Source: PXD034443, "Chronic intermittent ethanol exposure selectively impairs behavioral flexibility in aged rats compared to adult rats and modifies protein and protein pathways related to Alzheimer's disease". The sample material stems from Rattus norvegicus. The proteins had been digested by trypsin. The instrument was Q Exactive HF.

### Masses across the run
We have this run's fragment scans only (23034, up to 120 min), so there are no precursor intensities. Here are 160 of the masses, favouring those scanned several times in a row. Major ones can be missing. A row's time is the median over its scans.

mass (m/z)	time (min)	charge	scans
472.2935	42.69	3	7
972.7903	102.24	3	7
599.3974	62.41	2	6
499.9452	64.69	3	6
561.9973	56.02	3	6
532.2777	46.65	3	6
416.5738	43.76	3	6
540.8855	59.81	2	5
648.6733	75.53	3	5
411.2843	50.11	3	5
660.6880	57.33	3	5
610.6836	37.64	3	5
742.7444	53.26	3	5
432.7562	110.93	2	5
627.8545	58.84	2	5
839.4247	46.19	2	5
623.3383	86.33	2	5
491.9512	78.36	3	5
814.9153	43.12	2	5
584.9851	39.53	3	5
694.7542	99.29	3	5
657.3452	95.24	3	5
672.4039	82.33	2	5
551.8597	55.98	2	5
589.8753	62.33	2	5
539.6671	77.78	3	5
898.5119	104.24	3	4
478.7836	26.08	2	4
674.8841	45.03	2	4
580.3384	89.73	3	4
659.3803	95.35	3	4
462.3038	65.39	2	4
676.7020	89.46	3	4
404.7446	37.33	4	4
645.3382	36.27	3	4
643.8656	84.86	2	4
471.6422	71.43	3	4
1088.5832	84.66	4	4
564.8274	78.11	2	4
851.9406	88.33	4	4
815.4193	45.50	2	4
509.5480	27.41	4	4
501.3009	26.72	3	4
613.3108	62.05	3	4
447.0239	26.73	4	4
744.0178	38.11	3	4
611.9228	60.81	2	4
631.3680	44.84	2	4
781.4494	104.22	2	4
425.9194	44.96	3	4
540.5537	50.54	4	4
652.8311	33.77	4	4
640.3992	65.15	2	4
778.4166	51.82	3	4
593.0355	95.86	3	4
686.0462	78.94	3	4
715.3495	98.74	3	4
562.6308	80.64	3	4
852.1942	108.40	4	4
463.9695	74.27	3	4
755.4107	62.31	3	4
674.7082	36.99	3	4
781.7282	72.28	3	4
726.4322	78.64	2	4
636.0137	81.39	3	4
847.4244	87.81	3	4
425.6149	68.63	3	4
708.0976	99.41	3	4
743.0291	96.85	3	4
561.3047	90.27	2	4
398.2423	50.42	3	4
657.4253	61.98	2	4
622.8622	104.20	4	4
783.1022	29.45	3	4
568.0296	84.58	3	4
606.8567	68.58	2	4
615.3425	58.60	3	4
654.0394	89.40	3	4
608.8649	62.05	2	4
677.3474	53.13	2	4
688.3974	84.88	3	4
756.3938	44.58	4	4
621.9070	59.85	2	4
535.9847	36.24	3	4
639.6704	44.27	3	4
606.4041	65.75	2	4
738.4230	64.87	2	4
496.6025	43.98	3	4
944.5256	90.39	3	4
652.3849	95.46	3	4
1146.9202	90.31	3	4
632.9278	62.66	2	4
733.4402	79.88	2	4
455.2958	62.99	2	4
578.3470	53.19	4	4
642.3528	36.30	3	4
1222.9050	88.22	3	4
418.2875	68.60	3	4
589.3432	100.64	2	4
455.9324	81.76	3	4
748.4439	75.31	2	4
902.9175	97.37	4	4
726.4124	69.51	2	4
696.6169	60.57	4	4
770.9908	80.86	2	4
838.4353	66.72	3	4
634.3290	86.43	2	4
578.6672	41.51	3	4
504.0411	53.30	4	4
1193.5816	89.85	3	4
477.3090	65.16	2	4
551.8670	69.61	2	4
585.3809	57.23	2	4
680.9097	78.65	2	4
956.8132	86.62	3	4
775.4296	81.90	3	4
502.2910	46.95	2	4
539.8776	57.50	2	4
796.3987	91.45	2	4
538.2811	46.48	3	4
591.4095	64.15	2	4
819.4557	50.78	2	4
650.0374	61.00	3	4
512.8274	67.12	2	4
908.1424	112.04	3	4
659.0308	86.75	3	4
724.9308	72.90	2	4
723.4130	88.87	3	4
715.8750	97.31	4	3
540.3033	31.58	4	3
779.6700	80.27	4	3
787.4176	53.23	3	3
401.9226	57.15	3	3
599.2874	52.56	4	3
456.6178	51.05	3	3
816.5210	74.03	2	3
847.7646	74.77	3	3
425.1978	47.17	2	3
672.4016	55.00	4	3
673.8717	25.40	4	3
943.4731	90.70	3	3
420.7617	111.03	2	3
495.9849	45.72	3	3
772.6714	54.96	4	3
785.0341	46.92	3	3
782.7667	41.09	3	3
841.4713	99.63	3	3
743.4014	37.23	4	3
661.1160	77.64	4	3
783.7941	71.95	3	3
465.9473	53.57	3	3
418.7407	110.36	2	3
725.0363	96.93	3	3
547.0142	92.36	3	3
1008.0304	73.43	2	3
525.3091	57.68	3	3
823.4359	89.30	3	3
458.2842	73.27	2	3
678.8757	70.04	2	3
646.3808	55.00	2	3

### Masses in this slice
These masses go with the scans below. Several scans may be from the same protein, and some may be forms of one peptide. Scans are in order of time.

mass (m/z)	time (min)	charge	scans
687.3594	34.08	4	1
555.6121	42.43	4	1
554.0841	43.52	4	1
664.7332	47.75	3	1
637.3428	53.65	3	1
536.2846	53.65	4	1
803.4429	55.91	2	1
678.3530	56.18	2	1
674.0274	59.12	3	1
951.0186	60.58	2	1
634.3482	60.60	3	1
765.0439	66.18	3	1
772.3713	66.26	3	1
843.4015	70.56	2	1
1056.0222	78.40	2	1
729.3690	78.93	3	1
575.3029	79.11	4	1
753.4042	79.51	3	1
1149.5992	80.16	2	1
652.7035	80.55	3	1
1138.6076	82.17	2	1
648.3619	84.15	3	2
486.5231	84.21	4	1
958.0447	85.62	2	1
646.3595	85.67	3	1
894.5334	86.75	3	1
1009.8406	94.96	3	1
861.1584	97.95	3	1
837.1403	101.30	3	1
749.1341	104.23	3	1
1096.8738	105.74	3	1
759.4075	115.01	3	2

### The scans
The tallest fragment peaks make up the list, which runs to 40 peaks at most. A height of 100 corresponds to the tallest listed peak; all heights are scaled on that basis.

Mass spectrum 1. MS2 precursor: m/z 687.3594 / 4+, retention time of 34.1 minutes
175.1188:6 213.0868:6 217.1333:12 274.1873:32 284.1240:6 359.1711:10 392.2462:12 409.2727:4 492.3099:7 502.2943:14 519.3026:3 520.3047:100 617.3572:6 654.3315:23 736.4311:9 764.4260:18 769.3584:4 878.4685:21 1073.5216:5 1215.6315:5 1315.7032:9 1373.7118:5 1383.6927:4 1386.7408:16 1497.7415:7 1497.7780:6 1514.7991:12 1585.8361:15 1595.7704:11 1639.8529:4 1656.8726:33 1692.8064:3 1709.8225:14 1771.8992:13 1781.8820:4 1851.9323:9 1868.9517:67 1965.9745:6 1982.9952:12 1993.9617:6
Plausible peptides: {"(+304.21)-SQPFNPDAAQANK(+304.21)N(+0.98)HQDVR": 0.98}
From: Rap guanine nucleotide exchange factor 4 (Rapgef4, D3KR63)
Peak assignments:
* 520.3047 = b2
* 1868.9517 = y14
* 1656.8726 = y12
* 274.1873 = y2
* 654.3315 = y5
* 878.4685 = b5
* 764.4260 = b4
* 1386.7408 = y9
* 1585.8361 = y11
* 502.2943 = b2-H2O
* 1771.8992 = y13
* 1982.9952 = y15
* 1514.7991 = y10
* 392.2462 = b1
* 359.1711 = PFN internal
* 736.4311 = a4
* 1851.9323 = y14-NH3
* 1315.7032 = y8
* 492.3099 = a2
* 213.0868 = PD internal
* 617.3572 = b3
* 175.1188 = y1
* 284.1240 = PDA internal
* 1497.7780 = y10-NH3
* 1965.9745 = y15-NH3
* 1373.7118 = precursor^2
* 1073.5216 = b7-NH3
* 769.3584 = y6
* 1639.8529 = y12-NH3

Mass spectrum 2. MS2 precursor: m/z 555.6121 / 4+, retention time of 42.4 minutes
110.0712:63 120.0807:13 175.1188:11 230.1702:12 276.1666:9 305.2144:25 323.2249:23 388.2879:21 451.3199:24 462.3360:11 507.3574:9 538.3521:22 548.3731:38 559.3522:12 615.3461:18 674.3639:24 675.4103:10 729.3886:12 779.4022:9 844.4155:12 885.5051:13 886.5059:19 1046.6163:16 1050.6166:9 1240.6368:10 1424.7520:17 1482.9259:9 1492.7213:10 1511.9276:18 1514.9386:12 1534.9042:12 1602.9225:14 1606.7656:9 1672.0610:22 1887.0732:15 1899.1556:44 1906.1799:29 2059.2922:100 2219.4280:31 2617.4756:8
Plausible peptides: {"(+304.21)-K(+304.21)K(+304.21)PYLEPK(+304.21)": 0.90}
From: Ubiquitin carboxyl-terminal hydrolase 4 (Usp4, B2GUZ1)
Peak assignments:
* 548.3731 = y2
* 2219.4280 = precursor
* 305.2144 = intact tag
* 451.3199 = y1
* 1672.0610 = b6
* 1050.6166 = y6
* 1482.9259 = y7

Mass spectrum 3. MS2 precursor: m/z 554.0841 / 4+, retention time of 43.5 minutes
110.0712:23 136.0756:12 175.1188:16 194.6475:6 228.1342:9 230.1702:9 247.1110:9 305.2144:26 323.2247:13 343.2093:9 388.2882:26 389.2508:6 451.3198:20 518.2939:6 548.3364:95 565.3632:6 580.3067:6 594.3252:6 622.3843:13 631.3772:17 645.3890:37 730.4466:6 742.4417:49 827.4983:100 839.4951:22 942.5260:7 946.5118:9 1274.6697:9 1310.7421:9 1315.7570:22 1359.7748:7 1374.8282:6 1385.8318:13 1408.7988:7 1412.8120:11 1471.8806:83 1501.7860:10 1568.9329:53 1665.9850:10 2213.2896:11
Plausible peptides: {"K(+304.21)DPPPK(+304.21)DPVIETIR": 0.90, "(+304.21)-KDPPPK(+304.21)DPVIETIR": 0.05}
From: Alpha-1-inhibitor 3 (A1i3, P14046) (or a close relative)
Peak assignments (best match):
* 827.4983 = y7
* 548.3364 = b2
* 1471.8806 = y10
* 1568.9329 = y11
* 742.4417 = b4
* 645.3890 = b3
* 305.2144 = intact tag
* 839.4951 = b5
* 631.3772 = y5
* 175.1188 = y1
* 1665.9850 = y12
* 942.5260 = y8
* 389.2508 = y3
* 730.4466 = y6
* 1374.8282 = y9
* 518.2939 = y4

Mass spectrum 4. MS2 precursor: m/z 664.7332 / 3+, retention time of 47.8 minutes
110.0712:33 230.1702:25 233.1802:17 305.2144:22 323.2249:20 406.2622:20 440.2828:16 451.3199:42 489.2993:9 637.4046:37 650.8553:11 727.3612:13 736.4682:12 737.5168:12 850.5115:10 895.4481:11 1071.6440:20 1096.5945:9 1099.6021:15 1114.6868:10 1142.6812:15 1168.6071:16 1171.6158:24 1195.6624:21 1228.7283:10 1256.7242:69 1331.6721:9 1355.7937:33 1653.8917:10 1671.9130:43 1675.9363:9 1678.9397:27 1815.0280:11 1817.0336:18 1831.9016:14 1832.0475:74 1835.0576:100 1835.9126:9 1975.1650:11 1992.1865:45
Plausible peptides: {"(+304.21)-K(+304.21)YGNANVWK(+304.21)": 0.99}
From: Serine/threonine-protein phosphatase 2A catalytic subunit alpha isoform (Ppp2ca, P63331) (or a close relative)
Peak assignments:
* 1256.7242 = b6
* 1992.1865 = precursor
* 451.3199 = y1
* 637.4046 = y2
* 1355.7937 = b7
* 305.2144 = intact tag
* 1071.6440 = b4
* 1142.6812 = b5
* 737.5168 = b1
* 736.4682 = y3
* 850.5115 = y4
* 1228.7283 = a6
* 1114.6868 = a5

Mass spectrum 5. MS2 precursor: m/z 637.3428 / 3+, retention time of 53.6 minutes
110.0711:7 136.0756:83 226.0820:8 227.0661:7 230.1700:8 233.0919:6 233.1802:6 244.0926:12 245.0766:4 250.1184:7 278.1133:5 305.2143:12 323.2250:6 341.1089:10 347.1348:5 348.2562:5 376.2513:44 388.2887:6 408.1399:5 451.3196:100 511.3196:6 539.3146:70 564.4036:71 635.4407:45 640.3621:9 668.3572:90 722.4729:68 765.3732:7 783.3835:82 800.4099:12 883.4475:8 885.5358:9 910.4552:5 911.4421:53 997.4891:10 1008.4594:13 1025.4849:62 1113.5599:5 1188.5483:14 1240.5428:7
Plausible peptides: {"(+304.21)-AYEDQNYSALK(+304.21)": 0.99}
From: Calpain-5 (Capn5, G3V7U6)
Peak assignments:
* 451.3196 = y1
* 668.3572 = b3
* 136.0756 = imm. Y
* 783.3835 = b4
* 564.4036 = y2
* 539.3146 = b2
* 722.4729 = y4
* 1025.4849 = b6
* 911.4421 = b5
* 635.4407 = y3
* 376.2513 = b1
* 1188.5483 = b7
* 1008.4594 = b6-NH3
* 305.2143 = intact tag
* 244.0926 = DQ internal
* 997.4891 = a6
* 885.5358 = y5
* 640.3621 = a3
* 883.4475 = a5
* 765.3732 = b4-H2O
* 250.1184 = NY-CO internal
* 227.0661 = ED-H2O internal
* 511.3196 = a2
* 348.2562 = a1
* 408.1399 = YED internal
* 278.1133 = NY internal
* 245.0766 = ED internal

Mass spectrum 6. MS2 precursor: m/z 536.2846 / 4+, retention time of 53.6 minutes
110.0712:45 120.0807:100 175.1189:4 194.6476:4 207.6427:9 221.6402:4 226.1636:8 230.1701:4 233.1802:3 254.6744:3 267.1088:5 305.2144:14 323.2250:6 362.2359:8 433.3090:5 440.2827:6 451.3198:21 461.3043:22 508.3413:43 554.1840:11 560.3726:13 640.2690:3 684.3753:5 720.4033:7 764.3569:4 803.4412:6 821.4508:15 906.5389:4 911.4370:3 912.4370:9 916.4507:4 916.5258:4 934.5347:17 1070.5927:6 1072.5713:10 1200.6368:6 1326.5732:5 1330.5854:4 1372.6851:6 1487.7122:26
Plausible peptides: {"(+304.21)-GVVC(+57.02)TLHEGDDFGK(+304.21)": 0.99}
From: Rap guanine nucleotide exchange factor 4 (Rapgef4, D3KR63)
Peak assignments:
* 120.0807 = imm. F
* 110.0712 = imm. H
* 508.3413 = y2
* 1487.7122 = b11
* 461.3043 = b2
* 451.3198 = y1
* 934.5347 = b6
* 821.4508 = b5
* 305.2144 = intact tag
* 560.3726 = b3
* 362.2359 = b1
* 226.1636 = y1^2
* 720.4033 = b4
* 1372.6851 = b10
* 1200.6368 = b8
* 803.4412 = b5-H2O
* 433.3090 = a2
* 267.1088 = HE internal
* 916.5258 = b6-H2O
* 906.5389 = a6
* 254.6744 = y2^2

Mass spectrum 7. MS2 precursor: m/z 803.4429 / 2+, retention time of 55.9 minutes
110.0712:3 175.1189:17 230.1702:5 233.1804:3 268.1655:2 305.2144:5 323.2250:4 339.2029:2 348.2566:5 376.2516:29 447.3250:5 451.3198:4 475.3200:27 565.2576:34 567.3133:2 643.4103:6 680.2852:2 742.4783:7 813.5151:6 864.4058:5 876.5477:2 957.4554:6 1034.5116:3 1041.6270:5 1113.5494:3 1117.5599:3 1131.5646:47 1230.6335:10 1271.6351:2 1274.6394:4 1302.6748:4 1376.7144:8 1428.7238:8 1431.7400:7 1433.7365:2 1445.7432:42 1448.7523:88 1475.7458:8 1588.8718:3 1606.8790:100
Plausible peptides: {"(+304.21)-AVPAVALDSSTDR": 0.99}
From: Alpha-1-inhibitor 3 (A1i3, P14046)
Peak assignments:
* 1131.5646 = y11
* 565.2576 = y5
* 376.2516 = b1
* 475.3200 = b2
* 175.1189 = y1
* 1230.6335 = y12
* 742.4783 = b5
* 643.4103 = b4
* 813.5151 = b6
* 348.2566 = a1
* 447.3250 = a2
* 305.2144 = intact tag
* 1041.6270 = b8
* 864.4058 = y8
* 1113.5494 = y11-H2O
* 1034.5116 = y10
* 680.2852 = y6
* 339.2029 = PAVA internal
* 567.3133 = PAVALD internal
* 268.1655 = VPA internal

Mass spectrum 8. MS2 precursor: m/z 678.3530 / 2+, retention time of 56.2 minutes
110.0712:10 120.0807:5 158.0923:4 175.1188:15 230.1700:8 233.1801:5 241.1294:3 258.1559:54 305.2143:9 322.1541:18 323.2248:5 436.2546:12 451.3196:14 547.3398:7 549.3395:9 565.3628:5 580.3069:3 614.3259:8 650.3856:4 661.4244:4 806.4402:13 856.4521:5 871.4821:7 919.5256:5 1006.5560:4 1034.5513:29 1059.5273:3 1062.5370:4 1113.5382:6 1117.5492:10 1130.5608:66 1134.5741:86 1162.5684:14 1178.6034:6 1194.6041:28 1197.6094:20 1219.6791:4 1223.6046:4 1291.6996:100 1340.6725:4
Plausible peptides: {"(+304.21)-MLEQLDM(+15.99)R": 0.99}
From: Spliceosome RNA helicase Ddx39b (Ddx39b, Q63413) (or a close relative)
Peak assignments:
* 258.1559 = y2-CH4SO
* 1034.5513 = b6
* 322.1541 = y2
* 175.1188 = y1
* 806.4402 = b4
* 436.2546 = b1
* 549.3395 = b2
* 305.2143 = intact tag
* 614.3259 = y5-CH4SO
* 919.5256 = b5
* 856.4521 = y7-CH4SO
* 158.0923 = y1-NH3
* 1006.5560 = a6
* 650.3856 = a3

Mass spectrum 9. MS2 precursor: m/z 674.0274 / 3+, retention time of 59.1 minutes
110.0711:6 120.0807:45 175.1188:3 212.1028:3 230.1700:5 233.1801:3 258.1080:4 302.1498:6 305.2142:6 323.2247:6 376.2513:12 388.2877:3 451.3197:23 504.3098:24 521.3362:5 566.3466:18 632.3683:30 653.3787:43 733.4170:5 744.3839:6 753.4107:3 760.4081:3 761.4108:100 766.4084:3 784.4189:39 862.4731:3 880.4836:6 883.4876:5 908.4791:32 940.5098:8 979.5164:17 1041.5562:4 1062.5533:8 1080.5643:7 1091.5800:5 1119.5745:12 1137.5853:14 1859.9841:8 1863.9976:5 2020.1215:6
Plausible peptides: {"(+304.21)-AQQEFATGVMSN(+0.98)K(+304.21)": 0.99}
From: Secretory carrier-associated membrane protein 1 (Scamp1, P56603)
Peak assignments:
* 761.4108 = b4
* 120.0807 = imm. F
* 653.3787 = y3
* 784.4189 = y4
* 908.4791 = b5
* 632.3683 = b3
* 504.3098 = b2
* 451.3197 = y1
* 566.3466 = y2
* 979.5164 = b6
* 1137.5853 = b8
* 1119.5745 = b8-H2O
* 376.2513 = b1
* 1062.5533 = b7-H2O
* 940.5098 = y6
* 1080.5643 = b7
* 744.3839 = b4-NH3
* 305.2142 = intact tag
* 880.4836 = a5
* 733.4170 = a4
* 883.4876 = y5
* 1041.5562 = y7
* 258.1080 = QE internal
* 766.4084 = y4-H2O

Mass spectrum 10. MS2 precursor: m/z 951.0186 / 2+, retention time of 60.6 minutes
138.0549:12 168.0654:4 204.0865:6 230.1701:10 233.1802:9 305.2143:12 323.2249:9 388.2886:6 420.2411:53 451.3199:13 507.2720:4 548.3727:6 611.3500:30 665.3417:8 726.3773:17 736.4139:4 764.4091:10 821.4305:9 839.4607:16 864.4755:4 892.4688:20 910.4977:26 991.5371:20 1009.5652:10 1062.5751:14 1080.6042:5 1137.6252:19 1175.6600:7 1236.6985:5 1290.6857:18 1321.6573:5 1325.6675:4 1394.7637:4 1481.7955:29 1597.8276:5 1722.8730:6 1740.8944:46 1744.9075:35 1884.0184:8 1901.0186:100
Plausible peptides: {"(+304.21)-N(+0.98)SGTVGAVALDC(+57.02)K(+304.21)": 0.99}
From: Isoaspartyl peptidase/L-asparaginase (Asrgl1, Q8VI04)
Peak assignments:
* 1901.0186 = precursor
* 420.2411 = b1
* 611.3500 = y2
* 1481.7955 = y12
* 910.4977 = y5
* 892.4688 = b7
* 991.5371 = b8
* 1137.6252 = y8
* 1290.6857 = b11
* 726.3773 = y3
* 839.4607 = y4
* 1062.5751 = b9
* 451.3199 = y1
* 305.2143 = intact tag
* 764.4091 = b5
* 1009.5652 = y6
* 821.4305 = b6
* 665.3417 = b4
* 1175.6600 = b10
* 1236.6985 = y9
* 1080.6042 = y7
* 507.2720 = b2
* 1394.7637 = y11
* 736.4139 = a5
* 864.4755 = a7

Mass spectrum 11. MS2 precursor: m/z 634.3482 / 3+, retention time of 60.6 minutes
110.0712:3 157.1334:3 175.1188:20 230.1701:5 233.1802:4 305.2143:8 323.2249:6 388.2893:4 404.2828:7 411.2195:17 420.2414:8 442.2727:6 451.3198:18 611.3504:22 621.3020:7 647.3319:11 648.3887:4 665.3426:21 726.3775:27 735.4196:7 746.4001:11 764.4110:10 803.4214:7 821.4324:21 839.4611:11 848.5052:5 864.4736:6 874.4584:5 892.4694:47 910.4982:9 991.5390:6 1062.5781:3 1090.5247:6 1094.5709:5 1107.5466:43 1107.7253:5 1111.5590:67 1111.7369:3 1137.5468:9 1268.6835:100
Same neutral mass as scan 10, in a different charge state and at about the same time. The peaks in common include that scan's b7, b8, b9, y1, y2, y3, y4 and y5.
Plausible peptides: {"(+304.21)-N(+0.98)SGTVGAVALDC(+57.02)K(+304.21)": 0.99}
From: Isoaspartyl peptidase/L-asparaginase (Asrgl1, Q8VI04)
Peak assignments:
* 892.4694 = b7
* 726.3775 = y3
* 611.3504 = y2
* 821.4324 = b6
* 665.3426 = b4
* 451.3198 = y1
* 647.3319 = b4-H2O
* 839.4611 = y4
* 746.4001 = b5-H2O
* 764.4110 = b5
* 910.4982 = y5
* 305.2143 = intact tag
* 420.2414 = b1
* 803.4214 = b6-H2O
* 864.4736 = a7
* 991.5390 = b8
* 874.4584 = b7-H2O
* 1062.5781 = b9

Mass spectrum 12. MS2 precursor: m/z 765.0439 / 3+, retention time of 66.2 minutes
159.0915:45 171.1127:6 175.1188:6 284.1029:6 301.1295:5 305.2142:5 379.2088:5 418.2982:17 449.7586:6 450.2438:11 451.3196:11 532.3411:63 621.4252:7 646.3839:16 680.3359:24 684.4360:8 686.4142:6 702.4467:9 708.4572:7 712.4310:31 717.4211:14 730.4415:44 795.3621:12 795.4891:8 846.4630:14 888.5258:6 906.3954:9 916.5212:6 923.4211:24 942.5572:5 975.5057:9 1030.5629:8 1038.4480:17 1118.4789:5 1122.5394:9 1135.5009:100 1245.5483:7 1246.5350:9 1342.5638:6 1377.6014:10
Plausible peptides: {"(+304.21)-LNPTWNQPDQDTEAGFR": 0.99}
From: MYG1 exonuclease (Myg1, Q641W2)
Peak assignments:
* 1135.5009 = y10
* 532.3411 = b2
* 159.0915 = imm. W
* 730.4415 = b4
* 712.4310 = b4-H2O
* 680.3359 = y6
* 923.4211 = y8
* 418.2982 = b1
* 1038.4480 = y9
* 795.3621 = y7
* 450.2438 = y4
* 1377.6014 = y12
* 1246.5350 = y11-NH3
* 906.3954 = y8-NH3
* 702.4467 = a4
* 1030.5629 = b6
* 1245.5483 = y11-H2O
* 916.5212 = b5
* 888.5258 = a5
* 175.1188 = y1
* 379.2088 = y3
* 301.1295 = WN internal
* 1118.4789 = y10-NH3
* 305.2142 = intact tag
Probably co-isolated: (+304.21)-NVQAEEM(+15.99)VEFSSGLK(+304.21), charge 3, m/z 764.74; its peaks: y1 451.3196, y3 621.4252, b3 646.3839, y4 708.4572, b4 717.4211, y5 795.4891, b5 846.4630, y6 942.5572, b6 975.5057, b7 1122.5394

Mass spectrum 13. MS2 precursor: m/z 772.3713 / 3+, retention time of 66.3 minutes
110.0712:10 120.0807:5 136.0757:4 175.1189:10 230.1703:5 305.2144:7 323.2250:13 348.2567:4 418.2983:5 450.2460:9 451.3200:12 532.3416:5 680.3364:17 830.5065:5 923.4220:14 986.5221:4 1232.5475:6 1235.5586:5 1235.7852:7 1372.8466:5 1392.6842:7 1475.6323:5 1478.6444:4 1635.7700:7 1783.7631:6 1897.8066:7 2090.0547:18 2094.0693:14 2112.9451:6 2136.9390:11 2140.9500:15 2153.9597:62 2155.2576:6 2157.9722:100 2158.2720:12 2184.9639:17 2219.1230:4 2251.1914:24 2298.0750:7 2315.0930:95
Plausible peptides: {"(+304.21)-LNPTWNQPDQDTEAGFR, carrying a sodium ion in place of a proton (+21.982 Da) at an undetermined site": 0.40}
From: MYG1 exonuclease (Myg1, Q641W2), if the peptide is right
Peak assignments:
* 2315.0930 = precursor
* 680.3364 = y6
* 923.4220 = y8
* 175.1189 = y1
* 450.2460 = y4
* 1635.7700 = b11
* 1392.6842 = b9
* 305.2144 = intact tag
* 1897.8066 = y16
* 1783.7631 = y15
* 418.2983 = b1
* 120.0807 = imm. F
* 532.3416 = b2

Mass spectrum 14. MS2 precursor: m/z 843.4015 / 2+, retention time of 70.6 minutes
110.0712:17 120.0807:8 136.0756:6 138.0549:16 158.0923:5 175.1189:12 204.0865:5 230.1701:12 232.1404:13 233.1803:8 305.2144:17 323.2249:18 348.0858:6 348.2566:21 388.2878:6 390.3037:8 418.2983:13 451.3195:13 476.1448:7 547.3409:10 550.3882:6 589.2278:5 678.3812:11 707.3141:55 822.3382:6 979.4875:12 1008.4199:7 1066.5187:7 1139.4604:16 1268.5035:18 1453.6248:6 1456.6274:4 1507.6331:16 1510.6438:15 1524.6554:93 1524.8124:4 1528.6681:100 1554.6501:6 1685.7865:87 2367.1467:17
Plausible peptides: {"(+304.21)-IEMWDSMQEGR": 0.99}
From: Selenoprotein S (Selenos, Q8VHV8)
Peak assignments:
* 1685.7865 = precursor
* 707.3141 = y6
* 1268.5035 = y10
* 305.2144 = intact tag
* 1139.4604 = y9
* 418.2983 = b1
* 232.1404 = y2
* 979.4875 = b5
* 175.1189 = y1
* 678.3812 = b3
* 547.3409 = b2
* 390.3037 = a1
* 1008.4199 = y8
* 1066.5187 = b6
* 822.3382 = y7
* 158.0923 = y1-NH3

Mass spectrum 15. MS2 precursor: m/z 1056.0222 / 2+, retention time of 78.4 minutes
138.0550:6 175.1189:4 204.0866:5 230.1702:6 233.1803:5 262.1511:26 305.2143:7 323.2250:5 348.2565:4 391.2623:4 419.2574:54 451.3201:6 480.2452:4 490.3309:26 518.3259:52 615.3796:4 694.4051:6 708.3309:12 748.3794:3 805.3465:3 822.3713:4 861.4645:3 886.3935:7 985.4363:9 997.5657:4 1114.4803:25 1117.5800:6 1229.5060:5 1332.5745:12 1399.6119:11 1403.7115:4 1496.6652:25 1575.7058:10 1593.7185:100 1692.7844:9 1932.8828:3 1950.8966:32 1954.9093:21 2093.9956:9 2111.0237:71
Plausible peptides: {"(+304.21)-NVPPGLDEYNPFSDSR": 0.99}
From: Secretory carrier-associated membrane protein 1 (Scamp1, P56603)
Peak assignments:
* 1593.7185 = y14
* 2111.0237 = precursor
* 419.2574 = b1
* 518.3259 = b2
* 490.3309 = a2
* 262.1511 = y2
* 1496.6652 = y13
* 1114.4803 = y9
* 708.3309 = y6
* 1399.6119 = y12
* 1575.7058 = y14-H2O
* 1692.7844 = y15
* 985.4363 = y8
* 305.2143 = intact tag
* 1229.5060 = y10
* 175.1189 = y1
* 822.3713 = y7
* 615.3796 = b3
* 391.2623 = a1
* 997.5657 = b7
* 1403.7115 = b10
* 480.2452 = PPGLD internal
* 805.3465 = y7-NH3

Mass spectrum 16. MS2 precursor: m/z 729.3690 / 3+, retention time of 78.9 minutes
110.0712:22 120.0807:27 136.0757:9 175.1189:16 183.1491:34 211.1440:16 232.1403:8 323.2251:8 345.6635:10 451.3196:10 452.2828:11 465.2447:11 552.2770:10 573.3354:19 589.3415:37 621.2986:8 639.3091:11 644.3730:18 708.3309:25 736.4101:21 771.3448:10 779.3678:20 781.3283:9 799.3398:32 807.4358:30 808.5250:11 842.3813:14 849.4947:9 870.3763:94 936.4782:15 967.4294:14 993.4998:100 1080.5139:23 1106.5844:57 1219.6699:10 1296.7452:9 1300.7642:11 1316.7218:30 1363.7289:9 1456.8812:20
Plausible peptides: {"(+304.21)-C(+57.02)SSC(+57.02)APIIGEYAGEVLR": 0.99}
From: Tetraspanin-13 (Tspan13, Q5FVL6)
Peak assignments:
* 993.4998 = y9
* 870.3763 = b5
* 1106.5844 = y10
* 183.1491 = PI-CO internal
* 799.3398 = b4
* 1316.7218 = y12
* 807.4358 = y7
* 1080.5139 = b7
* 573.3354 = y5
* 644.3730 = y6
* 175.1189 = y1
* 211.1440 = PI internal
* 936.4782 = y8
* 842.3813 = a5
* 967.4294 = b6
* 639.3091 = b3
* 465.2447 = b1
* 771.3448 = a4
* 552.2770 = b2
* 1219.6699 = y11
* 781.3283 = b4-H2O
* 136.0757 = imm. Y
* 621.2986 = b3-H2O

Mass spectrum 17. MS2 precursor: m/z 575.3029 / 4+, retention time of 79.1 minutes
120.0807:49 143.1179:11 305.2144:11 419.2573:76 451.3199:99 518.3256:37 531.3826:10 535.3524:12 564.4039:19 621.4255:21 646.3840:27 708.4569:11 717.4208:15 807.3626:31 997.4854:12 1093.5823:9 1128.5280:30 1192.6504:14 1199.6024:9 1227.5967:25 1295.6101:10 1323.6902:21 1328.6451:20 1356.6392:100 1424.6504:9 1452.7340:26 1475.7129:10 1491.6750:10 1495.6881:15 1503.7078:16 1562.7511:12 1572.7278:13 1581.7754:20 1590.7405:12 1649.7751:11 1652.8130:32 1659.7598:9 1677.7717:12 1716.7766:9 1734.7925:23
Plausible peptides: {"(+304.21)-NVQAEEMVEFSSGLK(+304.21) + a sodium ion in place of a proton (+21.982 Da) (site open)": 0.90}
From: ATP synthase F(1) complex subunit alpha, mitochondrial (Atp5f1a, P15999)
Peak assignments:
* 1356.6392 = b9
* 451.3199 = y1
* 419.2573 = b1
* 120.0807 = imm. F
* 518.3256 = b2
* 1652.8130 = y12
* 646.3840 = b3
* 1452.7340 = y10
* 1734.7925 = b13
* 621.4255 = y3
* 1323.6902 = y9
* 1581.7754 = y11
* 1328.6451 = a9
* 564.4039 = y2
* 1503.7078 = b10
* 717.4208 = b4
* 1192.6504 = y8
* 1572.7278 = b11-H2O
* 1677.7717 = b12
* 1590.7405 = b11
* 1562.7511 = a11
* 708.4569 = y4
* 1649.7751 = a12
* 305.2144 = intact tag
* 1475.7129 = a10
* 1716.7766 = b13-H2O
* 1093.5823 = y7
* 1659.7598 = b12-H2O

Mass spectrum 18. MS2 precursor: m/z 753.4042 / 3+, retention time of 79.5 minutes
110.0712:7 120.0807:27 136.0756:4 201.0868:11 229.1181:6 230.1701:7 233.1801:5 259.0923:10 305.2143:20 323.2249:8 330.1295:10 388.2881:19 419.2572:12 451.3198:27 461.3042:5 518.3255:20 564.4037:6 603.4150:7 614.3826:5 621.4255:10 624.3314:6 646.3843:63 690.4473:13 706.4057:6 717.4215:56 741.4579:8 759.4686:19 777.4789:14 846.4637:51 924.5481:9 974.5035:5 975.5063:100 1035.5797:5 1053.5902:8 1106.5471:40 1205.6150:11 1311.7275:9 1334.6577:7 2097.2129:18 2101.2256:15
Against scan 17, this peptide measures about 39.99 Da lighter. Recurring here: scan 17's b1, b2, b3, b4, y1, y2 and y3. Shifted by that mass: scan 17's y7 to 1053.5902.
Plausible peptides: {"(+304.21)-NVQAEEMVEFSS(-18.01)GLK(+304.21)": 0.85}
From: ATP synthase F(1) complex subunit alpha, mitochondrial (Atp5f1a, P15999)
Peak assignments:
* 975.5063 = b6
* 646.3843 = b3
* 717.4215 = b4
* 846.4637 = b5
* 1106.5471 = b7
* 120.0807 = imm. F
* 451.3198 = y1
* 305.2143 = intact tag
* 518.3255 = b2
* 759.4686 = y5-H2O
* 777.4789 = y5
* 690.4473 = y4
* 419.2572 = b1
* 1205.6150 = b8
* 201.0868 = AE internal
* 330.1295 = AEE internal
* 259.0923 = EE internal
* 621.4255 = y3
* 924.5481 = y6
* 1053.5902 = y7
* 1334.6577 = b9
* 603.4150 = y3-H2O
* 564.4037 = y2
* 229.1181 = VE internal
* 1035.5797 = y7-H2O

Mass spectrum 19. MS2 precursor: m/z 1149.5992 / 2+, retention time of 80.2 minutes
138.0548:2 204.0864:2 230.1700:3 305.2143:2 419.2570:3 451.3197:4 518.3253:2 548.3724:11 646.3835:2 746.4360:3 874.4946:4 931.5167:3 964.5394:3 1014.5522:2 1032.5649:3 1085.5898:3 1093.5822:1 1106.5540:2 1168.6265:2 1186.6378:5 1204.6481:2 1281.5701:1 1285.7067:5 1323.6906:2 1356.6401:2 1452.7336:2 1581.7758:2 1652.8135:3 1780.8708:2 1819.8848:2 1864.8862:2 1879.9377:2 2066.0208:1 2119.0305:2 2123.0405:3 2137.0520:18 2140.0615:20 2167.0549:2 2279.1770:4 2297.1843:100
Plausible peptides: {"(+304.21)-NVQAEEMVEFSSGLK(+304.21) with a sodium ion in place of a proton (+21.982 Da) (unlocalised)": 0.40}
From: ATP synthase F(1) complex subunit alpha, mitochondrial (Atp5f1a, P15999), if the peptide is right
Peak assignments:
* 451.3197 = y1
* 419.2570 = b1
* 1652.8135 = y12
* 1323.6906 = y9
* 1780.8708 = y13
* 1452.7336 = y10
* 646.3835 = b3
* 305.2143 = intact tag
* 518.3253 = b2
* 1106.5540 = b7
* 1356.6401 = b9
* 1879.9377 = y14
* 1581.7758 = y11
* 1093.5822 = y7

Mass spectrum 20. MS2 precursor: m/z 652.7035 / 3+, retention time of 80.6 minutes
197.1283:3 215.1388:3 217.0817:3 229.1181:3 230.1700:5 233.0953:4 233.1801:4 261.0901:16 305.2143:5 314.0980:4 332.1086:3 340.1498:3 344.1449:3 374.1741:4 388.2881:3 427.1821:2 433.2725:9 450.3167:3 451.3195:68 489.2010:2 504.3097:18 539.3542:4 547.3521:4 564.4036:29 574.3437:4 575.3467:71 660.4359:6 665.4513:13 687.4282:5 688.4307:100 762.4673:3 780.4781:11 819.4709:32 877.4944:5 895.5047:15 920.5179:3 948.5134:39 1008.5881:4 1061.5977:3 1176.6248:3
Plausible peptides: {"(+304.21)-QAAIMELDDTLK(+304.21)": 0.99}
From: Serine/threonine-protein phosphatase 2A catalytic subunit alpha isoform (Ppp2ca, P63331) (or a close relative)
Peak assignments:
* 688.4307 = b4
* 575.3467 = b3
* 451.3195 = y1
* 948.5134 = b6
* 819.4709 = b5
* 564.4036 = y2
* 504.3097 = b2
* 261.0901 = ME internal
* 895.5047 = y5
* 665.4513 = y3
* 780.4781 = y4
* 433.2725 = b1
* 660.4359 = a4
* 877.4944 = y5-H2O
* 305.2143 = intact tag
* 374.1741 = IME internal
* 233.0953 = ME-CO internal
* 314.0980 = DDT-H2O internal
* 547.3521 = a3
* 1008.5881 = y6
* 1061.5977 = b7
* 762.4673 = y4-H2O
* 920.5179 = a6
* 217.0817 = DT internal
* 332.1086 = DDT internal
* 344.1449 = LDD internal
* 215.1388 = TL internal
* 1176.6248 = b8
* 229.1181 = LD internal
* 197.1283 = TL-H2O internal
* 489.2010 = MELD internal

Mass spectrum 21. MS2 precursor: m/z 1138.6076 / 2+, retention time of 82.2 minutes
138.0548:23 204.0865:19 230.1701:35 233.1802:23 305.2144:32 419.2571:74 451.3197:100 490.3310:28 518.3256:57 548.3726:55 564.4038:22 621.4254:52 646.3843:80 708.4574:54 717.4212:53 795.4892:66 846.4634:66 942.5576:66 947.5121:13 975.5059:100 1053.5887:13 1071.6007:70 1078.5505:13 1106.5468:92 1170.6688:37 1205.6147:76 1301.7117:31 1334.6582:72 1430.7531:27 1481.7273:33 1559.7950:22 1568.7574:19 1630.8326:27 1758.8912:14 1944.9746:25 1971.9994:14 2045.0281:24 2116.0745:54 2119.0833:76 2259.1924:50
Relative to scan 18, this peptide measures about 18.01 Da heavier. Shared peaks include scan 18's b5, b6, b7, b8, b9, y1, y2 and y3. Moved by the same mass: that scan's y4 to 708.4574, y5 to 795.4892, y6 to 942.5576, y7 to 1071.6007.
Plausible peptides: {"(+304.21)-NVQAEEMVEFSSGLK(+304.21)": 0.99}
From: ATP synthase F(1) complex subunit alpha, mitochondrial (Atp5f1a, P15999)
Peak assignments:
* 975.5059 = b6
* 451.3197 = y1
* 1106.5468 = b7
* 646.3843 = b3
* 1205.6147 = b8
* 419.2571 = b1
* 1334.6582 = b9
* 1071.6007 = y7
* 846.4634 = b5
* 942.5576 = y6
* 795.4892 = y5
* 518.3256 = b2
* 708.4574 = y4
* 717.4212 = b4
* 621.4254 = y3
* 1170.6688 = y8
* 1481.7273 = b10
* 305.2144 = intact tag
* 1301.7117 = y9
* 490.3310 = a2
* 1630.8326 = y12
* 1430.7531 = y10
* 564.4038 = y2
* 1559.7950 = y11
* 1568.7574 = b11
* 1758.8912 = y13
* 947.5121 = a6
* 1053.5887 = y7-H2O
* 1078.5505 = a7

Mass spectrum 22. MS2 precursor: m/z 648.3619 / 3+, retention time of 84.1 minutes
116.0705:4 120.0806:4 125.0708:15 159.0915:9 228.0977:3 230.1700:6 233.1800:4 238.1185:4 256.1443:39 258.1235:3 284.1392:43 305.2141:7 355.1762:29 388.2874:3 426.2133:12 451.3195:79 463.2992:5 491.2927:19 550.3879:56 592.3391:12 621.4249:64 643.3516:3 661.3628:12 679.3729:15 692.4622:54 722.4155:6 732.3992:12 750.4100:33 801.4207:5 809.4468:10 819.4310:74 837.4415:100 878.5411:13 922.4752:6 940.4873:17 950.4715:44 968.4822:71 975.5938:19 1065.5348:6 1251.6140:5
Plausible peptides: {"(+304.21)-WTSASMPWAAVK(+304.21)": 0.99}
From: Isoaspartyl peptidase/L-asparaginase (Asrgl1, Q8VI04)
Peak assignments:
* 837.4415 = b5
* 451.3195 = y1
* 819.4310 = b5-H2O
* 968.4822 = b6
* 621.4249 = y3
* 550.3879 = y2
* 692.4622 = y4
* 950.4715 = b6-H2O
* 284.1392 = PW internal
* 256.1443 = PW-CO internal
* 750.4100 = b4
* 355.1762 = PWA internal
* 975.5938 = y6
* 491.2927 = b1
* 940.4873 = a6
* 679.3729 = b3
* 878.5411 = y5
* 592.3391 = b2
* 661.3628 = b3-H2O
* 426.2133 = PWAA internal
* 732.3992 = b4-H2O
* 809.4468 = a5
* 159.0915 = imm. W
* 305.2141 = intact tag
* 1065.5348 = b7
* 722.4155 = a4
* 1251.6140 = b8
* 463.2992 = a1
* 258.1235 = WA internal

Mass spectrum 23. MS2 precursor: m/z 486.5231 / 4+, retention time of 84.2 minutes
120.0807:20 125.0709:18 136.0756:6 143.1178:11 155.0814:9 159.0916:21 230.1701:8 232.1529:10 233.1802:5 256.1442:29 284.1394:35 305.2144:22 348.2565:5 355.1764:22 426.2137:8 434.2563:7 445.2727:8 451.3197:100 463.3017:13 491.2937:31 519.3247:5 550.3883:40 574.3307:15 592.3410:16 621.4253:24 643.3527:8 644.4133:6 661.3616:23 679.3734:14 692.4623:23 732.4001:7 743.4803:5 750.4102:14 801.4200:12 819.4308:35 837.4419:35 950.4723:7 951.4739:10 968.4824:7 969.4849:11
The same neutral mass as scan 22, in a different charge state and at about the same time. Shared peaks include scan 22's b3, b4, b5, b6, y1, y2, y3 and y4.
Plausible peptides: {"(+304.21)-WTSASMPWAAVK(+304.21)": 0.99}
From: Isoaspartyl peptidase/L-asparaginase (Asrgl1, Q8VI04)
Peak assignments:
* 451.3197 = y1
* 550.3883 = y2
* 819.4308 = b5-H2O
* 837.4419 = b5
* 284.1394 = PW internal
* 491.2937 = b1
* 256.1442 = PW-CO internal
* 621.4253 = y3
* 661.3616 = b3-H2O
* 692.4623 = y4
* 355.1764 = PWA internal
* 305.2144 = intact tag
* 159.0916 = imm. W
* 592.3410 = b2
* 574.3307 = b2-H2O
* 679.3734 = b3
* 750.4102 = b4
* 463.3017 = a1
* 426.2137 = PWAA internal
* 968.4824 = b6
* 732.4001 = b4-H2O
* 950.4723 = b6-H2O

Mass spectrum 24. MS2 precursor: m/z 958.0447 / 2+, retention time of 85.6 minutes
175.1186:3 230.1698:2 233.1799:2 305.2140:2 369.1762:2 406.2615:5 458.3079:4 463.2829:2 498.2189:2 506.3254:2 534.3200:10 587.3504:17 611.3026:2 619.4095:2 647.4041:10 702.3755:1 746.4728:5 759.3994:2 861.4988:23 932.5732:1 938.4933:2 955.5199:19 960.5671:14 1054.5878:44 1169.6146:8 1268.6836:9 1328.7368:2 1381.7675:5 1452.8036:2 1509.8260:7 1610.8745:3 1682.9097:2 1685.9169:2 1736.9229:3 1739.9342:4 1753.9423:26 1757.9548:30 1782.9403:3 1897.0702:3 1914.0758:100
Plausible peptides: {"(+304.21)-TGAIVDVPVGDELLGR": 0.99}
From: ATP synthase F(1) complex subunit alpha, mitochondrial (Atp5f1a, P15999)
Peak assignments:
* 1054.5878 = y10
* 861.4988 = b6
* 955.5199 = y9
* 587.3504 = y5
* 960.5671 = b7
* 647.4041 = b4
* 534.3200 = b3
* 1268.6836 = y12
* 1169.6146 = y11
* 1509.8260 = y15
* 406.2615 = b1
* 746.4728 = b5
* 1381.7675 = y13
* 458.3079 = y4
* 175.1186 = y1
* 463.2829 = b2
* 759.3994 = y7
* 305.2140 = intact tag
* 506.3254 = a3
* 938.4933 = y9-NH3
* 1452.8036 = y14
* 619.4095 = a4
* 498.2189 = PVGDE internal
* 369.1762 = PVGD internal
* 1328.7368 = b11
* 611.3026 = PVGDEL internal
* 702.3755 = y6
* 932.5732 = a7

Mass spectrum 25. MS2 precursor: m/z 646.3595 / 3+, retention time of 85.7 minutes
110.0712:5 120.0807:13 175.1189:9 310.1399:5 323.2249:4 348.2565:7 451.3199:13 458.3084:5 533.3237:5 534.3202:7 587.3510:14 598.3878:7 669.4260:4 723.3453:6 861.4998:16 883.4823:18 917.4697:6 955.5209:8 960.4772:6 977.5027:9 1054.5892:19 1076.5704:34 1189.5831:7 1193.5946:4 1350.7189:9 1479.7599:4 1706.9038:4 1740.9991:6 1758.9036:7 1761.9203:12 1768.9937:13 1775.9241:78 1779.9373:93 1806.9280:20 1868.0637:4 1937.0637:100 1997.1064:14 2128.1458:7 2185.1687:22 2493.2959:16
Plausible peptides: {"(+304.21)-TGAIVDVPVGDELLGR + a sodium ion in place of a proton (+21.982 Da) (site open)": 0.40}
From: ATP synthase F(1) complex subunit alpha, mitochondrial (Atp5f1a, P15999), if the peptide is right
Peak assignments:
* 1937.0637 = precursor
* 1054.5892 = y10
* 883.4823 = b6
* 587.3510 = y5
* 175.1189 = y1
* 1350.7189 = b11
* 955.5209 = y9
* 534.3202 = b3
* 458.3084 = y4
* 1479.7599 = b12

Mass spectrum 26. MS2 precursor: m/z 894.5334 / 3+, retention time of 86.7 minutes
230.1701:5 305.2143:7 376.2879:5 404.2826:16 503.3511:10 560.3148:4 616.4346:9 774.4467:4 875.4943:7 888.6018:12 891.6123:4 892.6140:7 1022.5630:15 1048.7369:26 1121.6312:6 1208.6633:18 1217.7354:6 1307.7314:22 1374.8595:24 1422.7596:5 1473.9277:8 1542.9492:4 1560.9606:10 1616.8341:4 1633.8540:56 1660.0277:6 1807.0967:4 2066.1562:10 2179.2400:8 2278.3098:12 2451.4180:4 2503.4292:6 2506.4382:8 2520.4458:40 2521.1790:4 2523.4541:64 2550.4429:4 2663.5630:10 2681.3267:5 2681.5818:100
Plausible peptides: {"(+304.21)-VVLK(+304.21)PNDVSVFTTLTINGR": 0.99}
From: Rap guanine nucleotide exchange factor 4 (Rapgef4, D3KR63)
Peak assignments:
* 2681.5818 = precursor
* 1633.8540 = y15
* 1048.7369 = b4
* 1374.8595 = b7
* 1307.7314 = y12
* 1208.6633 = y11
* 404.2826 = b1
* 1022.5630 = y9
* 2278.3098 = y18
* 503.3511 = b2
* 1560.9606 = b9
* 2066.1562 = y16
* 616.4346 = b3
* 1473.9277 = b8
* 2179.2400 = y17
* 875.4943 = y8
* 305.2143 = intact tag
* 1660.0277 = b10
* 1121.6312 = y10
* 376.2879 = a1
* 1422.7596 = y13
* 774.4467 = y7
* 1807.0967 = b11
* 1616.8341 = y15-NH3
* 1542.9492 = b9-H2O
* 560.3148 = y5

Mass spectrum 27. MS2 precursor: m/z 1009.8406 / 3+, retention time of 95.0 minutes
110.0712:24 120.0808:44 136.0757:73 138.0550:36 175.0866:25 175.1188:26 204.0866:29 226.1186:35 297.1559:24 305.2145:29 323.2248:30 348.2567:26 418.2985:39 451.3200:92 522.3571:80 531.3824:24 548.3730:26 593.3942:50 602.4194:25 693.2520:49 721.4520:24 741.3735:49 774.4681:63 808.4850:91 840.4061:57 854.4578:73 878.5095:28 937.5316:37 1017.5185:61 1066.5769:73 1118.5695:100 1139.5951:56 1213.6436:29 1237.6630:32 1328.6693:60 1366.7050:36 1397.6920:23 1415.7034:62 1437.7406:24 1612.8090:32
Plausible peptides: {"(+304.21)-SEGYLYTPQ(+0.98)ASSAEVEMSAYVVLAR selected as M+1": 0.80, "(+304.21)-SEGYLYTPQASSAEVEMSAYVVLAR selected as M+2": 0.10}
From: Alpha-1-inhibitor 3 (A1i3, P14046) (or a close relative)
Peak assignments (best match):
* 1118.5695 = b7
* 136.0757 = imm. Y
* 854.4578 = b5
* 1415.7034 = b10
* 1017.5185 = b6
* 741.3735 = b4
* 1366.7050 = y12
* 1237.6630 = y11
* 305.2145 = intact tag
* 878.5095 = y8
* 175.1188 = y1
* 1437.7406 = y13
* 1397.6920 = b10-H2O

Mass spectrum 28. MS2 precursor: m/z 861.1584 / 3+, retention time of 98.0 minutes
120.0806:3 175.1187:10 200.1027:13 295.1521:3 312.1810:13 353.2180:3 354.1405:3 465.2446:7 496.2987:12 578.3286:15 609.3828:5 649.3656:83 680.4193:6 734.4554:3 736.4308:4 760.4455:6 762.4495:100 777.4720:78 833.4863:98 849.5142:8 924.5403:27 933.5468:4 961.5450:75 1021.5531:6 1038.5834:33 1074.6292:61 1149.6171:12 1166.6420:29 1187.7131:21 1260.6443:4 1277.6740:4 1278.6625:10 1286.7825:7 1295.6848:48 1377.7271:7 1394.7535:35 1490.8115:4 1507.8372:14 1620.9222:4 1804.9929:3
Plausible peptides: {"(+304.21)-C(+57.02)IALAQLLVEQNFPAIAIHR": 0.99}
From: Spliceosome RNA helicase Ddx39b (Ddx39b, Q63413)
Peak assignments:
* 762.4495 = b4
* 833.4863 = b5
* 649.3656 = b3
* 777.4720 = y7
* 961.5450 = b6
* 1074.6292 = b7
* 1295.6848 = y11
* 1394.7535 = y12
* 1038.5834 = y9
* 1166.6420 = y10
* 924.5403 = y8
* 1187.7131 = b8
* 578.3286 = b2
* 1507.8372 = y13
* 312.1810 = y2
* 200.1027 = AQ internal
* 496.2987 = y4
* 1149.6171 = y10-NH3
* 175.1187 = y1
* 1278.6625 = y11-NH3
* 1286.7825 = b9
* 1377.7271 = y12-NH3
* 465.2446 = b1
* 1021.5531 = y9-NH3
* 760.4455 = y7-NH3
* 680.4193 = y6
* 609.3828 = y5
* 1620.9222 = y14
* 1277.6740 = y11-H2O
* 933.5468 = a6
* 1490.8115 = y13-NH3
* 295.1521 = y2-NH3
* 120.0806 = imm. F
* 1804.9929 = b13
* 353.2180 = PAIA internal
* 734.4554 = a4

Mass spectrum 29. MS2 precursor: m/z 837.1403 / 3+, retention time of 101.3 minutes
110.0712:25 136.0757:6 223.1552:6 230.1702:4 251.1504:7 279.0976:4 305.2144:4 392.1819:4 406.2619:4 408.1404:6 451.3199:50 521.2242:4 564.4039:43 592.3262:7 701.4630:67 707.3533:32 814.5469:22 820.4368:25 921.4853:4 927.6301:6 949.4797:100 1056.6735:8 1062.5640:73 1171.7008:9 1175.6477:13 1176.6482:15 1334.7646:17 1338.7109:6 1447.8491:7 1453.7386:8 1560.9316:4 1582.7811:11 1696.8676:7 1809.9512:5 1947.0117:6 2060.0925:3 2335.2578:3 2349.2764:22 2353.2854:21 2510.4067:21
Plausible peptides: {"(+304.21)-TADDLEIIYDELLHIK(+304.21)": 0.99}
From: Rap guanine nucleotide exchange factor 4 (Rapgef4, D3KR63)
Peak assignments:
* 949.4797 = b6
* 1062.5640 = b7
* 701.4630 = y3
* 451.3199 = y1
* 564.4039 = y2
* 707.3533 = b4
* 820.4368 = b5
* 110.0712 = imm. H
* 814.5469 = y4
* 1334.7646 = y8
* 1176.6482 = b8 iso1
* 1175.6477 = b8
* 1582.7811 = b11
* 1171.7008 = y7
* 1453.7386 = b10
* 1056.6735 = y6
* 592.3262 = b3
* 1447.8491 = y9
* 251.1504 = LH internal
* 1338.7109 = b9
* 136.0757 = imm. Y
* 408.1404 = YDE internal
* 223.1552 = LH-CO internal
* 927.6301 = y5
* 279.0976 = YD internal
* 521.2242 = IYDE internal
* 392.1819 = IYD internal
* 921.4853 = a6
* 406.2619 = b1
* 305.2144 = intact tag
* 1560.9316 = y10

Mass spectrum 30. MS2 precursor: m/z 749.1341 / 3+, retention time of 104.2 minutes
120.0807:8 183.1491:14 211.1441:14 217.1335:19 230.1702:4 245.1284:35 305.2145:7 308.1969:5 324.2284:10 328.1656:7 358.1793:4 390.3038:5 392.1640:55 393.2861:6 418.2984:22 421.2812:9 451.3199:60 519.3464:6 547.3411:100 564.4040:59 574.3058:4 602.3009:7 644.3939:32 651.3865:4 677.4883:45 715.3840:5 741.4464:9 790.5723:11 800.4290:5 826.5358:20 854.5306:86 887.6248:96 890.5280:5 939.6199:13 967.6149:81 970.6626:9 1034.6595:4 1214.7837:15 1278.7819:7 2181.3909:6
Plausible peptides: {"(+304.21)-LEPPLIPFM(+15.99)PLLIK(+304.21)": 0.99}
From: Rap guanine nucleotide exchange factor 4 (Rapgef4, D3KR63)
Peak assignments:
* 547.3411 = b2
* 887.6248 = y5
* 854.5306 = b5
* 967.6149 = b6
* 451.3199 = y1
* 564.4040 = y2
* 392.1640 = PFM(+15.99) internal
* 677.4883 = y3
* 245.1284 = PF internal
* 644.3939 = b3
* 418.2984 = b1
* 826.5358 = a5
* 217.1335 = PF-CO internal
* 1214.7837 = y8-CH4SO
* 211.1441 = PL internal
* 183.1491 = PL-CO internal
* 939.6199 = a6
* 790.5723 = y4
* 324.2284 = PLI internal
* 421.2812 = PPLI internal
* 741.4464 = b4
* 970.6626 = y6-CH4SO
* 120.0807 = imm. F
* 305.2145 = intact tag
* 602.3009 = PFM(+15.99)PL internal
* 1278.7819 = y8
* 519.3464 = a2
* 308.1969 = PPL internal
* 715.3840 = PLIPFM(+15.99) internal
* 390.3038 = a1
* 358.1793 = M(+15.99)PL internal
* 1034.6595 = y6

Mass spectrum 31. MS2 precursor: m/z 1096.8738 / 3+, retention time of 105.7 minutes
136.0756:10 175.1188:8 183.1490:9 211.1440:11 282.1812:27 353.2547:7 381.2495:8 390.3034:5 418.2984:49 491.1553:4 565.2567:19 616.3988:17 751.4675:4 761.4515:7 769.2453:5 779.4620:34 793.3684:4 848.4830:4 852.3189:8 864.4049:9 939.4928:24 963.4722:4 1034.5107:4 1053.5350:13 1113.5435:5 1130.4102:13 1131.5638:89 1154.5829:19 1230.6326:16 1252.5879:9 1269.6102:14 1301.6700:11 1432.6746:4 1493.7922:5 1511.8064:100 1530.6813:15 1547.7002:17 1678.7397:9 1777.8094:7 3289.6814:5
Relative to scan 7, the neutral mass is about 1682.73 Da heavier. Recurring here: scan 7's y1, y5, y8, y10, y11 and y12.
Plausible peptides: {"(+304.21)-LPTYC(+57.02)NTDYDMVPLAVPAVALDSSTDR": 0.99}
From: Alpha-1-inhibitor 3 (A1i3, P14046)
Peak assignments:
* 1511.8064 = y15
* 1131.5638 = y11
* 418.2984 = b1
* 779.4620 = b4
* 282.1812 = PLA internal
* 939.4928 = b5
* 1154.5829 = b7
* 565.2567 = y5
* 616.3988 = b3
* 1547.7002 = b10
* 1230.6326 = y12
* 1530.6813 = b10-NH3
* 1269.6102 = b8
* 1053.5350 = b6
* 211.1440 = PL internal
* 1301.6700 = y13
* 136.0756 = imm. Y
* 1678.7397 = b11
* 183.1490 = PL-CO internal
* 864.4049 = y8
* 1252.5879 = b8-NH3
* 381.2495 = VPLA internal
* 175.1188 = y1
* 1777.8094 = b12
* 761.4515 = b4-H2O
* 390.3034 = a1
* 1113.5435 = y11-H2O
* 1493.7922 = y15-H2O
* 491.1553 = C(+57.02)NTD internal
* 751.4675 = a4
* 963.4722 = y9
* 793.3684 = y7
* 1432.6746 = b9
* 1034.5107 = y10

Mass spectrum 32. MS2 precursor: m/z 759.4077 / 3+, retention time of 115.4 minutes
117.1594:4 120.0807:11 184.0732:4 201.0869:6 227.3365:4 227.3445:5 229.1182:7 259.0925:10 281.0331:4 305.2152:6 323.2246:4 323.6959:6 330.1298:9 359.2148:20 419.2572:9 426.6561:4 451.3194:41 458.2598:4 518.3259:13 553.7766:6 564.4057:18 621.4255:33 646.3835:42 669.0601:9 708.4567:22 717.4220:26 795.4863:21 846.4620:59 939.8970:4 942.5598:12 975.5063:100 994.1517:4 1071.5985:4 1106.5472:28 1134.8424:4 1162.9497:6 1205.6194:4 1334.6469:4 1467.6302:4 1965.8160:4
Same neutral mass as scan 21, in a different charge state, but 33 min later. Recurring here: scan 21's b9, y1, y2, y3, y4, y5, y6 and y7.
Plausible peptides: {"(+304.21)-NVQAEEMVEFSSGLK(+304.21)": 0.99}
From: ATP synthase F(1) complex subunit alpha, mitochondrial (Atp5f1a, P15999)
Peak assignments:
* 975.5063 = b6
* 846.4620 = b5
* 646.3835 = b3
* 451.3194 = y1
* 621.4255 = y3
* 1106.5472 = b7
* 717.4220 = b4
* 708.4567 = y4
* 795.4863 = y5
* 564.4057 = y2
* 518.3259 = b2
* 942.5598 = y6
* 120.0807 = imm. F
* 259.0925 = EE internal
* 419.2572 = b1
* 330.1298 = AEE internal
* 229.1182 = VE internal
* 201.0869 = AE internal
* 305.2152 = intact tag
* 1205.6194 = b8
* 1071.5985 = y7
* 1334.6469 = b9

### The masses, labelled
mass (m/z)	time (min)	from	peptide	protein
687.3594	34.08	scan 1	(+304.21)-SQPFNPDAAQANK(+304.21)N(+0.98)HQDVR	Rapgef4
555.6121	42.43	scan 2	(+304.21)-K(+304.21)K(+304.21)PYLEPK(+304.21)	Usp4
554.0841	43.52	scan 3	K(+304.21)DPPPK(+304.21)DPVIETIR (site uncertain)	A1i3 (or a close relative)
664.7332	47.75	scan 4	(+304.21)-K(+304.21)YGNANVWK(+304.21)	Ppp2ca (or a close relative)
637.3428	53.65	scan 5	(+304.21)-AYEDQNYSALK(+304.21)	Capn5
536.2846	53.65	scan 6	(+304.21)-GVVC(+57.02)TLHEGDDFGK(+304.21)	Rapgef4
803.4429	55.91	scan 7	(+304.21)-AVPAVALDSSTDR	A1i3
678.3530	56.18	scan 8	(+304.21)-MLEQLDM(+15.99)R	Ddx39b (or a close relative)
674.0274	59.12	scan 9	(+304.21)-AQQEFATGVMSN(+0.98)K(+304.21)	Scamp1
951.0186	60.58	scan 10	(+304.21)-N(+0.98)SGTVGAVALDC(+57.02)K(+304.21)	Asrgl1
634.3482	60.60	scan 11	(+304.21)-N(+0.98)SGTVGAVALDC(+57.02)K(+304.21)	Asrgl1
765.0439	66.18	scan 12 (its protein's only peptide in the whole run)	(+304.21)-LNPTWNQPDQDTEAGFR	Myg1 (rests on one peptide)
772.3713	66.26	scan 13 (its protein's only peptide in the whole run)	(+304.21)-LNPTWNQPDQDTEAGFR + a sodium ion in place of a proton (+21.982 Da) (site open) (only a guess)	Myg1, if the peptide is right (rests on one peptide)
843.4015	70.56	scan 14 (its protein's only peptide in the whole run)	(+304.21)-IEMWDSMQEGR	Selenos (rests on one peptide)
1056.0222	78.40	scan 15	(+304.21)-NVPPGLDEYNPFSDSR	Scamp1
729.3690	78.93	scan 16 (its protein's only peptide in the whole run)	(+304.21)-C(+57.02)SSC(+57.02)APIIGEYAGEVLR	Tspan13 (rests on one peptide)
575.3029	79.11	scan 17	(+304.21)-NVQAEEMVEFSSGLK(+304.21), carrying a sodium ion in place of a proton (+21.982 Da) at an undetermined site	Atp5f1a
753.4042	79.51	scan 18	(+304.21)-NVQAEEMVEFSS(-18.01)GLK(+304.21)	Atp5f1a
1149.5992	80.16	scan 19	(+304.21)-NVQAEEMVEFSSGLK(+304.21) and a sodium ion in place of a proton (+21.982 Da), position not fixed by the fragments (only a guess)	Atp5f1a, if the peptide is right
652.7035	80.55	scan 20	(+304.21)-QAAIMELDDTLK(+304.21)	Ppp2ca (or a close relative)
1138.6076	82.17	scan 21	(+304.21)-NVQAEEMVEFSSGLK(+304.21)	Atp5f1a
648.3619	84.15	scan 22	(+304.21)-WTSASMPWAAVK(+304.21)	Asrgl1
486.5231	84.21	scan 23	(+304.21)-WTSASMPWAAVK(+304.21)	Asrgl1
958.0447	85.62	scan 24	(+304.21)-TGAIVDVPVGDELLGR	Atp5f1a
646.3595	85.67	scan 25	(+304.21)-TGAIVDVPVGDELLGR + a sodium ion in place of a proton (+21.982 Da) (site open) (only a guess)	Atp5f1a, if the peptide is right
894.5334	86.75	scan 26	(+304.21)-VVLK(+304.21)PNDVSVFTTLTINGR	Rapgef4
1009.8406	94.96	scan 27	(+304.21)-SEGYLYTPQ(+0.98)ASSAEVEMSAYVVLAR selected as M+1 (uncertain)	A1i3 (or a close relative)
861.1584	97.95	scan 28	(+304.21)-C(+57.02)IALAQLLVEQNFPAIAIHR	Ddx39b
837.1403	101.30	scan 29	(+304.21)-TADDLEIIYDELLHIK(+304.21)	Rapgef4
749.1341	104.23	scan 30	(+304.21)-LEPPLIPFM(+15.99)PLLIK(+304.21)	Rapgef4
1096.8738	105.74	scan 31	(+304.21)-LPTYC(+57.02)NTDYDMVPLAVPAVALDSSTDR	A1i3
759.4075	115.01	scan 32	(+304.21)-NVQAEEMVEFSSGLK(+304.21)	Atp5f1a

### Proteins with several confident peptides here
- Scans 1, 6, 26, 29 and 30: 5 peptides of Rap guanine nucleotide exchange factor 4 (Rapgef4, D3KR63). These scans cover residues 340-355, 410-423, 721-739, 916-929 and 966-984 of its 1011 residues.
- Scans 3, 7, 27 and 31: 4 peptides of Alpha-1-inhibitor 3 (A1i3, P14046). These scans cover residues 674-700, 722-735 and 1195-1219 of its 1477 residues. 2 of the peptides could also come from a close relative.
- Scans 4 and 20: 2 peptides of Serine/threonine-protein phosphatase 2A catalytic subunit alpha isoform (Ppp2ca, P63331). These scans cover residues 136-144 and 272-283 of its 309 residues. Each could also come from a close relative.
- Scans 8 and 28: 2 peptides of Spliceosome RNA helicase Ddx39b (Ddx39b, Q63413). These scans cover residues 201-208 and 300-319 of its 428 residues. 1 of the peptides could also come from a close relative.
- Scans 9 and 15: 2 peptides of Secretory carrier-associated membrane protein 1 (Scamp1, P56603). These scans cover residues 29-44 and 299-311 of its 338 residues.
- Scans 10, 11, 22 and 23: 2 peptides of Isoaspartyl peptidase/L-asparaginase (Asrgl1, Q8VI04). These scans cover residues 188-200 and 301-312 of its 333 residues.
- Scans 17, 18, 21, 24 and 32: 2 peptides of ATP synthase F(1) complex subunit alpha, mitochondrial (Atp5f1a, P15999). These scans cover residues 89-103 and 134-149 of its 553 residues. Scans 19 and 25 may belong here too.